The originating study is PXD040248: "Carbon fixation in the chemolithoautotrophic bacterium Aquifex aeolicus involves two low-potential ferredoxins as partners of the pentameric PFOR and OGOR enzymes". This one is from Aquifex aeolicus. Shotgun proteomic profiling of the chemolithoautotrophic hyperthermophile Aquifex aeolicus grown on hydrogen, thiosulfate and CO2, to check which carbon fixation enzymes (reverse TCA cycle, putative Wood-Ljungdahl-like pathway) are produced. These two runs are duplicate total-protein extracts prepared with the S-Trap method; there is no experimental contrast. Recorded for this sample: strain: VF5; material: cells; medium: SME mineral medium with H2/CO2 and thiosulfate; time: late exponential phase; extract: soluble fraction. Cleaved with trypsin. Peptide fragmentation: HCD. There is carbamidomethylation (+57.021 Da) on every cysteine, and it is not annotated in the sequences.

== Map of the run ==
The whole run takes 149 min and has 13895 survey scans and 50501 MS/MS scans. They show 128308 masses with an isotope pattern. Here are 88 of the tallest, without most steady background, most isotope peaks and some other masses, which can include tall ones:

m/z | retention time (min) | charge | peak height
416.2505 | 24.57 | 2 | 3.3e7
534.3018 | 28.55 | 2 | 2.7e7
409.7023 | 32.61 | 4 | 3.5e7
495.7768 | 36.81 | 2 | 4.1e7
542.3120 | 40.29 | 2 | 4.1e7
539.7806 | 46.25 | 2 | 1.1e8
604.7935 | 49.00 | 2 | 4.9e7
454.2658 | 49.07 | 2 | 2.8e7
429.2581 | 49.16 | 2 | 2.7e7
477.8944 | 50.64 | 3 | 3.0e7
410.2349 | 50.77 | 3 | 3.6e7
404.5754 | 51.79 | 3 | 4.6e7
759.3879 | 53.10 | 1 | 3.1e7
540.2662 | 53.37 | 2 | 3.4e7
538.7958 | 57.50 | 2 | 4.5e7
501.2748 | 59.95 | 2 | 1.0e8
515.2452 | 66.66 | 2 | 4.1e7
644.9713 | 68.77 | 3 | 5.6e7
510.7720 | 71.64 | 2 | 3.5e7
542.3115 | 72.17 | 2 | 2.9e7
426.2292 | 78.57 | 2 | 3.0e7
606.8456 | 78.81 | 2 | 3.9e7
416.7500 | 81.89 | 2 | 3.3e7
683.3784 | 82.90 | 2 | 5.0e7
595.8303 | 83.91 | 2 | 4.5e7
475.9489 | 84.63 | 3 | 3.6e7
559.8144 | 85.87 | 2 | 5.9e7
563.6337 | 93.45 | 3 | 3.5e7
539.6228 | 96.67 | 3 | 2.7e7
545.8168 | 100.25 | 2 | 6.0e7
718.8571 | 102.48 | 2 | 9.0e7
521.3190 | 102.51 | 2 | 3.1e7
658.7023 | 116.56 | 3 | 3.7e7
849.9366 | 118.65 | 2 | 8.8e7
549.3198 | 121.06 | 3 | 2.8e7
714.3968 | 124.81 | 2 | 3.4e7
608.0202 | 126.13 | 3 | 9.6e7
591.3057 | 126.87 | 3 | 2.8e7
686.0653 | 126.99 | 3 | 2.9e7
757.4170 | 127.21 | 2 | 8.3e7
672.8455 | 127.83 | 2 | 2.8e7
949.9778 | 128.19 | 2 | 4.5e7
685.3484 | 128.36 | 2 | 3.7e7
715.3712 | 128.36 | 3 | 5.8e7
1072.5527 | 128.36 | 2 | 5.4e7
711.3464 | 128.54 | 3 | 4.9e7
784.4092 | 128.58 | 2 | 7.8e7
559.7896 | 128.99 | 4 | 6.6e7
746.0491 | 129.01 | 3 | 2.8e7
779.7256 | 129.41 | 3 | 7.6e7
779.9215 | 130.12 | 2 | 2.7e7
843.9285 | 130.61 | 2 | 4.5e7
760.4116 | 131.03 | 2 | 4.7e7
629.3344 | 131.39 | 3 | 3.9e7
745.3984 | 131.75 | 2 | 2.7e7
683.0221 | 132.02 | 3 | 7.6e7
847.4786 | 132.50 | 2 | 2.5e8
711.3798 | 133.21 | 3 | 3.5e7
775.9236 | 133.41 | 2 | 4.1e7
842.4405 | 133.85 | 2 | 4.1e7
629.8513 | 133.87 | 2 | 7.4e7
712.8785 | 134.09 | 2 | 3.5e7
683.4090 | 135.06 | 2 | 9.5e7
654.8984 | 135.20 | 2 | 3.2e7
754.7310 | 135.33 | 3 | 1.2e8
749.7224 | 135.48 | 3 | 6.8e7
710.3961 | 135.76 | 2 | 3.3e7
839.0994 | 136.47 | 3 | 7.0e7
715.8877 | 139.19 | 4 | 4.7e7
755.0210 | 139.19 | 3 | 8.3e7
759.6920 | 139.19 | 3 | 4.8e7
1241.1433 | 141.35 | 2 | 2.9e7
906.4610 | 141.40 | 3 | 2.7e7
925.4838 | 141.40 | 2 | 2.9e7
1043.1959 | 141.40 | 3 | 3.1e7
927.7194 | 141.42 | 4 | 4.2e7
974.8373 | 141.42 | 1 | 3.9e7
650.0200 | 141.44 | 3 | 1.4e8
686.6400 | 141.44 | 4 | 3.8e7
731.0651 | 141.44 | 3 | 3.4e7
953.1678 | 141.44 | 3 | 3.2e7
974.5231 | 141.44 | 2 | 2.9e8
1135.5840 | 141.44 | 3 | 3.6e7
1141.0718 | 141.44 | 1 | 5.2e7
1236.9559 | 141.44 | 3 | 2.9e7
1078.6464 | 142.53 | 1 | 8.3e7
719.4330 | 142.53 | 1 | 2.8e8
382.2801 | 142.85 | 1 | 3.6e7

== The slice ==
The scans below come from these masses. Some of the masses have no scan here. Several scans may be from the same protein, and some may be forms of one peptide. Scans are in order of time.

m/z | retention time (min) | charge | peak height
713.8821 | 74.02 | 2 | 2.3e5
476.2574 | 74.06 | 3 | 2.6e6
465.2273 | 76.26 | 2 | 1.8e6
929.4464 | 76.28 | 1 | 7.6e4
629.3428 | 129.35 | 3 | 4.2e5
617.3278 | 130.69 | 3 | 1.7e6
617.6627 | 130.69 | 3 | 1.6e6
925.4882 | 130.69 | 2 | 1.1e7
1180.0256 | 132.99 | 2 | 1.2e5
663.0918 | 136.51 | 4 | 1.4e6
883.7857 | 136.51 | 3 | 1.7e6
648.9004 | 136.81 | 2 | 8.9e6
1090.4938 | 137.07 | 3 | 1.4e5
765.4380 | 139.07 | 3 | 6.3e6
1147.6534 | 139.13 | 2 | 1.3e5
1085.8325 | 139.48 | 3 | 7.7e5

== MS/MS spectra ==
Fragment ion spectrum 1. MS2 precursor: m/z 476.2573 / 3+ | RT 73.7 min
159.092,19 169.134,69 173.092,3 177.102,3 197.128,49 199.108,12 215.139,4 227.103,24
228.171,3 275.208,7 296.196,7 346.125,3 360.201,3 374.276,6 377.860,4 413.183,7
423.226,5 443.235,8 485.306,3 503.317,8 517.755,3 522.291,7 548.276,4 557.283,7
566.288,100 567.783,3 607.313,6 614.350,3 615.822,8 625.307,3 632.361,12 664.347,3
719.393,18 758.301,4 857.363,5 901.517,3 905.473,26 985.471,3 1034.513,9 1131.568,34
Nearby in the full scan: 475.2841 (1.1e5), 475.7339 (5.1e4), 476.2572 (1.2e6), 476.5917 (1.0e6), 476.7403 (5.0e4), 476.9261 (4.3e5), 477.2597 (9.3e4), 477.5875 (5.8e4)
Fragment annotation:
- y2 +KK, 275.208
- y3 +V, 374.276
- y4 +E, 503.317
- y5 +E, 632.361
- y6 +S, 719.393
- y6^2, 360.201
- y7 +W, 905.473
- y8 +E, 1034.513
- y9 +P, 1131.568
- y9^2, 566.288
- y9^3, 377.860
- y10^2 +V, 615.822
- y11^2 +P, 664.347
- y11^3, 443.235
- b2 +VP, 197.128
- b3 +V, 296.196
- b5 +PE, 522.291
- y4-H2O, 485.306
- y5-H2O, 614.350
- y9-H2O^2, 557.283
- y10-NH3^2, 607.313
- a2, 169.134
- int(PE-CO), 199.108
- int(PE), 227.103
- int(VK), 228.171
- int(SEE), 346.125
- int(PEW), 413.183
- int(PVPE), 423.226
- int(PEWSEE), 758.301
- Imm-W, 159.092
Ranking:
#1 VPVPEWSEEVKK	0.99
Source protein: Glutamyl-tRNA(Gln) amidotransferase subunit A (gatA, O66610)

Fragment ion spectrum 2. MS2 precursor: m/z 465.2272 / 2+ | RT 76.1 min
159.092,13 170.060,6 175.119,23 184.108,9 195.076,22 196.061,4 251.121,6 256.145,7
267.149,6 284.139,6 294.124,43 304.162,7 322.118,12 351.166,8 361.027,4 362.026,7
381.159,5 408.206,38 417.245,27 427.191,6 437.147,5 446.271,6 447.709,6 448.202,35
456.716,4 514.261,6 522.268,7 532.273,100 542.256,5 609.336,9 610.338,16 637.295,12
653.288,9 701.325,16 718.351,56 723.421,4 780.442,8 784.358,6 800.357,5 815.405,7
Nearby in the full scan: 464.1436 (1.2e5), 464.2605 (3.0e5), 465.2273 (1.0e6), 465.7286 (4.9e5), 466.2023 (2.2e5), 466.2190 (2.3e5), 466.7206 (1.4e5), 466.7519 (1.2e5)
Fragment annotation:
- y1 +R, 175.119
- y2 +E, 304.162
- y3 +L, 417.245
- y4 +D, 532.273
- y5 +W, 718.351
- y6 +P, 815.405
- y6^2, 408.206
- y4-H2O, 514.261
- y5-NH3, 701.325
- y5-NH3^2, 351.166
- b2-NH3, 195.076
- b3-NH3, 381.159
- a2, 184.108
- prec-NH3^2, 456.716
- int(PW-CO), 256.145
- int(PW), 284.139
- Imm-W, 159.092
Ranking:
#1 NPWDLER	0.99
Source protein: Glutamyl-tRNA(Gln) amidotransferase subunit A (gatA, O66610)

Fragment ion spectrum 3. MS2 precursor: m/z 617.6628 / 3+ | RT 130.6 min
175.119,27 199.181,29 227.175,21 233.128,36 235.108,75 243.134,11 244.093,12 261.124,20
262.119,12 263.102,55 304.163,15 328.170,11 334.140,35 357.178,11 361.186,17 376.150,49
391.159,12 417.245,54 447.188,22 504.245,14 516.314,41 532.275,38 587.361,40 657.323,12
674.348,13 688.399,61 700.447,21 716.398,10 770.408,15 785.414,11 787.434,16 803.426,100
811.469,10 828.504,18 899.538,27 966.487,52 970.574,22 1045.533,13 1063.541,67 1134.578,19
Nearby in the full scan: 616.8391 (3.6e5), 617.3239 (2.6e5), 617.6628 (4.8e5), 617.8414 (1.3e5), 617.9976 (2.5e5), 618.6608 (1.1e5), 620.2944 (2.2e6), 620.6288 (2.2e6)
Fragment annotation:
- y1 +R, 175.119
- y2 +E, 304.163
- y3 +I, 417.245
- y4 +V, 516.314
- y6 +AT, 688.399
- y7 +D, 803.426
- y8 +Y, 966.487
- y9 +P, 1063.541
- y9^2, 532.275
- y10 +A, 1134.578
- b2 +IL, 227.175
- b6, 716.398
- b7 +A, 787.434
- y7-H2O, 785.414
- y9-H2O, 1045.533
- b7-NH3, 770.408
- a2, 199.181
- int(PY-CO), 233.128
- int(LE), 243.134
- int(EN), 244.093
- int(PY), 261.124
- int(NF), 262.119
- int(LEN), 357.178
- int(NFV), 361.186
- int(PYD), 376.150
- int(ENF), 391.159
- int(APYD), 447.188
- int(LENF), 504.245
Ranking:
#1 ILENFVAPYDATVIER as its M+1 isotope	0.98
Source protein: Glutamyl-tRNA(Gln) amidotransferase subunit A (gatA, O66610)

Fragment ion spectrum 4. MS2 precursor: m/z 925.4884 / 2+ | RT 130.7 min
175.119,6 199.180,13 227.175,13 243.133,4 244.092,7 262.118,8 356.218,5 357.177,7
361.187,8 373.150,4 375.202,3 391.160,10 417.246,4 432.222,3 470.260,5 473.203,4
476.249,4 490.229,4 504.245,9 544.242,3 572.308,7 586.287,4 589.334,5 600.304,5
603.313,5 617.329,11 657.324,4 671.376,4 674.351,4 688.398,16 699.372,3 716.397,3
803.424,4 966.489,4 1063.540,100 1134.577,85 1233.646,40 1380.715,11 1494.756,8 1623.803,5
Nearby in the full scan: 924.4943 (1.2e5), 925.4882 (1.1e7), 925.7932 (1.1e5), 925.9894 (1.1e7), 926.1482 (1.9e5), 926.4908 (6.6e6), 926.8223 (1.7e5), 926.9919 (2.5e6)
Fragment annotation:
- y1 +R, 175.119
- y3 +IE, 417.246
- y6 +ATV, 688.398
- y7 +D, 803.424
- y8 +Y, 966.489
- y9 +P, 1063.540
- y10 +A, 1134.577
- y11 +V, 1233.646
- y12 +F, 1380.715
- y13 +N, 1494.756
- y14 +E, 1623.803
- b2 +IL, 227.175
- b3 +E, 356.218
- b4 +N, 470.260
- b5 +F, 617.329
- b6 +V, 716.397
- y6-NH3, 671.376
- b5-NH3, 600.304
- b6-NH3, 699.372
- a2, 199.180
- a5, 589.334
- int(LE), 243.133
- int(EN), 244.092
- int(NF), 262.118
- int(LEN), 357.177
- int(NFV), 361.187
- int(ENF-H2O), 373.150
- int(ENF), 391.160
- int(NFVA), 432.222
- int(ENFV), 490.229
- int(LENF), 504.245
Ranking:
#1 ILENFVAPYDATVIER	0.99
Source protein: Glutamyl-tRNA(Gln) amidotransferase subunit A (gatA, O66610)

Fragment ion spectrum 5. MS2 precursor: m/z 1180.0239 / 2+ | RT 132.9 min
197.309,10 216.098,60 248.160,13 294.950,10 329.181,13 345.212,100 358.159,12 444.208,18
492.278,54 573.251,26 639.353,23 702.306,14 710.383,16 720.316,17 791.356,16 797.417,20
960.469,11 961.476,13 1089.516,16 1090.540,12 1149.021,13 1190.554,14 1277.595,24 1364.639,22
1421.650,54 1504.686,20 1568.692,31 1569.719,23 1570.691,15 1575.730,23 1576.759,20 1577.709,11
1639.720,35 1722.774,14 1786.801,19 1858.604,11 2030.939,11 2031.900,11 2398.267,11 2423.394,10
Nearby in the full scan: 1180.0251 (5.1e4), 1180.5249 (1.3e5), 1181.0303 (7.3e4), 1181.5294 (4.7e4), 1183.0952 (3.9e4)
Fragment annotation:
- y2 +TK, 248.160
- y3 +P, 345.212
- y4 +F, 492.278
- y5 +F, 639.353
- y6 +A, 710.383
- y7 +S, 797.417
- y8 +Y, 960.469
- y9 +E, 1089.516
- y10 +T, 1190.554
- y11 +S, 1277.595
- y12 +S, 1364.639
- y13 +G, 1421.650
- y14 +M(ox), 1568.692
- y15 +A, 1639.720
- y16 +F, 1786.801
- b2 +TN, 216.098
- b3 +L, 329.181
- b4 +D, 444.208
- b5 +E, 573.251
- b6 +F, 720.316
- b7 +A, 791.356
- y14-CH4SO, 1504.686
- y15-CH4SO, 1575.730
- b6-H2O, 702.306
- int(LDE), 358.159
- y8 iso1, 961.476
Ranking:
#1 TNLDEFAM(ox)GSSTEYSAFFPTK	0.99
Source protein: Glutamyl-tRNA(Gln) amidotransferase subunit A (gatA, O66610)

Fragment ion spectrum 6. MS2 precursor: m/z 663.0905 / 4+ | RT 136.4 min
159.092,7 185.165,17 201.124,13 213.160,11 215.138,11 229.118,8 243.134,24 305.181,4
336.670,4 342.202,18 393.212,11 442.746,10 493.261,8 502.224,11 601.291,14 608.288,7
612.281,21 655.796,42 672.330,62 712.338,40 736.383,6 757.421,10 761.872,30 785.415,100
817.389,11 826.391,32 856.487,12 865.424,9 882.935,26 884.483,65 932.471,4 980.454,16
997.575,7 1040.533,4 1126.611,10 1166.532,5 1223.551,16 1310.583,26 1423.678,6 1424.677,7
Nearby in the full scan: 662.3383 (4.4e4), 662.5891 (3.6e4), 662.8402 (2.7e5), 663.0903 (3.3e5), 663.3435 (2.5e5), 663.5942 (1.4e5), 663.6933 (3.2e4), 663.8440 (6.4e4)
Fragment annotation:
- y3 +SAK, 305.181
- y5 +ST, 493.261
- y6 +D, 608.288
- y7 +K, 736.383
- y8 +E, 865.424
- y9 +D, 980.454
- y10 +W, 1166.532
- y11 +G, 1223.551
- y11^2, 612.281
- y12 +S, 1310.583
- y12^2, 655.796
- y13 +I, 1423.678
- y13^2, 712.338
- y14^2 +V, 761.872
- y15^2 +E, 826.391
- y16^2 +L, 882.935
- y17^2 +V, 932.471
- b4, 502.224
- b5 +V, 601.291
- b6 +A, 672.330
- b6^2, 336.670
- b7 +L, 785.415
- b7^2, 393.212
- b8 +V, 884.483
- b8^2, 442.746
- b9 +L, 997.575
- b10 +E, 1126.611
- y2-NH3, 201.124
- y15-H2O^2, 817.389
- a7, 757.421
- a8, 856.487
- int(LV-CO), 185.165
- int(LV), 213.160
- int(LE-CO), 215.138
- int(EV), 229.118
- int(LE), 243.134
- int(VLE), 342.202
- Imm-W, 159.092
- y13 iso1, 1424.677
Ranking:
#1 RTEDVALVLEVISGWDEKDSTSAK as its M+1 isotope	0.99
Source protein: Glutamyl-tRNA(Gln) amidotransferase subunit A (gatA, O66610)

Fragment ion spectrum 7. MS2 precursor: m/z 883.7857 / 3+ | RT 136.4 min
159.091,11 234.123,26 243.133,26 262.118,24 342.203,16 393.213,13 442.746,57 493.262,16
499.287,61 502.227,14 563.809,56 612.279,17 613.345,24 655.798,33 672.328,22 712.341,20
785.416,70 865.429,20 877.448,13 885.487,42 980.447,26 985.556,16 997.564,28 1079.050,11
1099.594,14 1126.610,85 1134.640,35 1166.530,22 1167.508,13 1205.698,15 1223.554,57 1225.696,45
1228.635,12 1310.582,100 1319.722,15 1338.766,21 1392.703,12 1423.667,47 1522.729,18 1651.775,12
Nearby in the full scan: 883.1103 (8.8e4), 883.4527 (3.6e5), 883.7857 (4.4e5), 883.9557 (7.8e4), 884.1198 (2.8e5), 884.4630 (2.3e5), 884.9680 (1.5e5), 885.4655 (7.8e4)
Fragment annotation:
- y5, 493.262
- y8 +EKD, 865.429
- y9 +D, 980.447
- y10 +W, 1166.530
- y11 +G, 1223.554
- y11^2, 612.279
- y12 +S, 1310.582
- y12^2, 655.798
- y13 +I, 1423.667
- y13^2, 712.341
- y14 +V, 1522.729
- y15 +E, 1651.775
- b4, 502.227
- b6 +VA, 672.328
- b7 +L, 785.416
- b7^2, 393.213
- b8^2 +V, 442.746
- b9 +L, 997.564
- b9^2, 499.287
- b10 +E, 1126.610
- b10^2, 563.809
- b11 +V, 1225.696
- b11^2, 613.345
- b12 +I, 1338.766
- prec-H2O^3, 877.448
- int(LE), 243.133
- int(VLE), 342.203
- Imm-W, 159.091
Ranking:
#1 RTEDVALVLEVISGWDEKDSTSAK as its M+1 isotope	0.99
Source protein: Glutamyl-tRNA(Gln) amidotransferase subunit A (gatA, O66610)

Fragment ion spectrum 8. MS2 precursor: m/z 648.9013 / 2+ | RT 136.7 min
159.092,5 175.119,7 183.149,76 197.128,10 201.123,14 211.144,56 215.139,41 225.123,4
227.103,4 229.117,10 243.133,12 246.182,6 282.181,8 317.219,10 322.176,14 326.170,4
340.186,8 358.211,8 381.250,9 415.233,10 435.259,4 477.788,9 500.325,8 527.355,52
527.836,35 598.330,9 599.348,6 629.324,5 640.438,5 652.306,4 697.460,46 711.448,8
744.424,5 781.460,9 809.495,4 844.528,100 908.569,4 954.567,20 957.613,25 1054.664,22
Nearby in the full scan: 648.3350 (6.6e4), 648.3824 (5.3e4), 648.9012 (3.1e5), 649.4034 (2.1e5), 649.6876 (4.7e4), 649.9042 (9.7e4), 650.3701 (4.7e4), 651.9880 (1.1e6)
Fragment annotation:
- y2 +VK, 246.182
- y3 +A, 317.219
- y5 +PI, 527.355
- y6 +I, 640.438
- y7 +G, 697.460
- y8 +F, 844.528
- y9 +L, 957.613
- y10 +P, 1054.664
- y10^2, 527.836
- b2 +EL, 243.133
- b3 +P, 340.186
- b2-H2O, 225.123
- b3-H2O, 322.176
- b4-H2O, 435.259
- a2, 215.139
- int(LP-CO), 183.149
- int(LP), 211.144
- int(PIA), 282.181
- int(PLF), 358.211
- int(GIPI), 381.250
- int(PLFG), 415.233
Ranking:
#1 ELPLFGIPIAVK	0.99
Source protein: Glutamyl-tRNA(Gln) amidotransferase subunit A (gatA, O66610)

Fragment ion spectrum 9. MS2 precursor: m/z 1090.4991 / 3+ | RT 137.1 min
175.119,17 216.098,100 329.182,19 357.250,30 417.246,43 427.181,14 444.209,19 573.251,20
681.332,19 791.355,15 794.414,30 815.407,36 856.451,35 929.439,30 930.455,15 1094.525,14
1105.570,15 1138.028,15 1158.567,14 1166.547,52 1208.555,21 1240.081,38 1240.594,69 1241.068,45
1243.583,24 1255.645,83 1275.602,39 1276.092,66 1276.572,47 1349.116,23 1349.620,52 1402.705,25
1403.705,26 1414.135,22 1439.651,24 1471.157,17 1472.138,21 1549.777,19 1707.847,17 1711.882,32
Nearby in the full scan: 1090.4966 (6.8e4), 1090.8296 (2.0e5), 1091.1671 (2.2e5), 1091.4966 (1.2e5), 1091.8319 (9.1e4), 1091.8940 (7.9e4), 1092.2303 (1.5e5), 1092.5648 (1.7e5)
Against scan 5, this peptide measures about 910.44 Da heavier. The peaks in common include scan 5's b2, b3, b4, b5 and b7. Shifted by that mass: scan 5's y3 to 1255.645 (y10 here), y4 to 1402.705 (y11 here), y5 to 1549.777 (y12 here), y7 to 1707.847 (y14 here).
Fragment annotation:
- y1 +R, 175.119
- y3 +LE, 417.246
- y6 +PWD, 815.407
- y7 +N, 929.439
- y10 +PTK, 1255.645
- y11 +F, 1402.705
- y12 +F, 1549.777
- y14 +SA, 1707.847
- y18^2, 1094.525
- y19^2 +S, 1138.028
- y20^2 +G, 1166.547
- y21^2 +M(ox), 1240.081
- y23^2 +FA, 1349.116
- y25^2 +DE, 1471.157
- b2 +TN, 216.098
- b3 +L, 329.182
- b4 +D, 444.209
- b5 +E, 573.251
- b7 +FA, 791.355
- b23^2, 1276.572
- b4-NH3, 427.181
- y23^2 iso1, 1349.620
- y11 iso1, 1403.705
Ranking:
#1 TNLDEFAM(ox)GSSTEYSAFFPTKNPWDLER	0.99
Source protein: Glutamyl-tRNA(Gln) amidotransferase subunit A (gatA, O66610)

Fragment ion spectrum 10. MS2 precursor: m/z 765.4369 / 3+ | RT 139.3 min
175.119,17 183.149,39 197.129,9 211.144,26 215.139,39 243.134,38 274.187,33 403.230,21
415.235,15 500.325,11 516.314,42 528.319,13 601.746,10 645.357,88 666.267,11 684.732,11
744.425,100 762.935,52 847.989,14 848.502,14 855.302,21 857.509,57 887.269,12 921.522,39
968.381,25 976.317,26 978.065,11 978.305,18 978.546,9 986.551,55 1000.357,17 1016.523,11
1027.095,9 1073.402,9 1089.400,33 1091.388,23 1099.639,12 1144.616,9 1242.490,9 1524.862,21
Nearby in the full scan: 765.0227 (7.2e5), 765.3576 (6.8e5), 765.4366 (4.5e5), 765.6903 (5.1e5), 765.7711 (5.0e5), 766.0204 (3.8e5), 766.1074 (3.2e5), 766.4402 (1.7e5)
Fragment annotation:
- y9, 1016.523
- y10 +K, 1144.616
- y14, 1524.862
- y14^2, 762.935
- y16^2 +GI, 847.989
- y17^2 +F, 921.522
- y18^2 +L, 978.065
- y19^3 +P, 684.732
- b2 +EL, 243.134
- a2, 215.139
- int(PLFG), 415.235
- int(PLFGI), 528.319
Ranking:
#1 ELPLFGIPIAVKDNILVEGEK	0.90
Source protein: Glutamyl-tRNA(Gln) amidotransferase subunit A (gatA, O66610)

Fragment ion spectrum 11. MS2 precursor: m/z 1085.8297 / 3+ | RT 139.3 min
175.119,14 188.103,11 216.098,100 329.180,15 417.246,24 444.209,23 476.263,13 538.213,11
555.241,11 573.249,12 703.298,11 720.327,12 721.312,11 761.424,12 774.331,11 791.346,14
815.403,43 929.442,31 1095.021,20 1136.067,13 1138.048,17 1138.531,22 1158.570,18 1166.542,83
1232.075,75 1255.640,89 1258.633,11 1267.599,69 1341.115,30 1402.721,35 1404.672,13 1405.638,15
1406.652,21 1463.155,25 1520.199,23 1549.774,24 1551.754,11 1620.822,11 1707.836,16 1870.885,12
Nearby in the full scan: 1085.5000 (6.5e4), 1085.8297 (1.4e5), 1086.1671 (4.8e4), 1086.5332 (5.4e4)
Fragment annotation:
- y1 +R, 175.119
- y3 +LE, 417.246
- y6 +PWD, 815.403
- y7 +N, 929.442
- y9 +TK, 1158.570
- y10 +P, 1255.640
- y11 +F, 1402.721
- y12 +F, 1549.774
- y13 +A, 1620.822
- y14 +S, 1707.836
- y15 +Y, 1870.885
- y19^2, 1138.048
- y20^2 +G, 1166.542
- y21^2 +M, 1232.075
- y22^2 +A, 1267.599
- y23^2 +F, 1341.115
- y24^2 +E, 1405.638
- y25^2 +D, 1463.155
- b2 +TN, 216.098
- b3 +L, 329.180
- b4 +D, 444.209
- b5 +E, 573.249
- b6 +F, 720.327
- b7 +A, 791.346
- b5-H2O, 555.241
- b6-NH3, 703.298
- b7-NH3, 774.331
- a2, 188.103
Ranking:
#1 TNLDEFAMGSSTEYSAFFPTKNPWDLER as its M+2 isotope	0.99
Source protein: Glutamyl-tRNA(Gln) amidotransferase subunit A (gatA, O66610)

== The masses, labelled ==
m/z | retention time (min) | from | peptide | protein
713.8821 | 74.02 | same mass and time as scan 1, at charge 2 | VPVPEWSEEVKK | gatA
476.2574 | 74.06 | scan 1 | VPVPEWSEEVKK | gatA
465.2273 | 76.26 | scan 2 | NPWDLER | gatA
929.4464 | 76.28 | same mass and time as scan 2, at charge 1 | NPWDLER | gatA
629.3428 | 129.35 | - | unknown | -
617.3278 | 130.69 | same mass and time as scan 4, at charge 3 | ILENFVAPYDATVIER | gatA
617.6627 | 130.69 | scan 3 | ILENFVAPYDATVIER as its M+1 isotope | gatA
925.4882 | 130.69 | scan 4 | ILENFVAPYDATVIER | gatA
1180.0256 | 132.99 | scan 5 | TNLDEFAM(ox)GSSTEYSAFFPTK | gatA
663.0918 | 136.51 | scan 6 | RTEDVALVLEVISGWDEKDSTSAK as its M+1 isotope | gatA
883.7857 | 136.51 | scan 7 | RTEDVALVLEVISGWDEKDSTSAK as its M+1 isotope | gatA
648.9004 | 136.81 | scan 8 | ELPLFGIPIAVK | gatA
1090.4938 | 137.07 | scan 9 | TNLDEFAM(ox)GSSTEYSAFFPTKNPWDLER | gatA
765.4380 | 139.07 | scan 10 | ELPLFGIPIAVKDNILVEGEK | gatA
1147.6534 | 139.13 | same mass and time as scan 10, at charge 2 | ELPLFGIPIAVKDNILVEGEK | gatA
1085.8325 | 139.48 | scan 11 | TNLDEFAMGSSTEYSAFFPTKNPWDLER as its M+2 isotope | gatA

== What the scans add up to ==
- Scans 1, 2, 3, 4, 5, 6, 7, 8, 9, 10 and 11: 8 peptides of Glutamyl-tRNA(Gln) amidotransferase subunit A (gatA, O66610). These scans cover residues 61-81, 88-103, 115-142 and 212-247 of its 478 residues.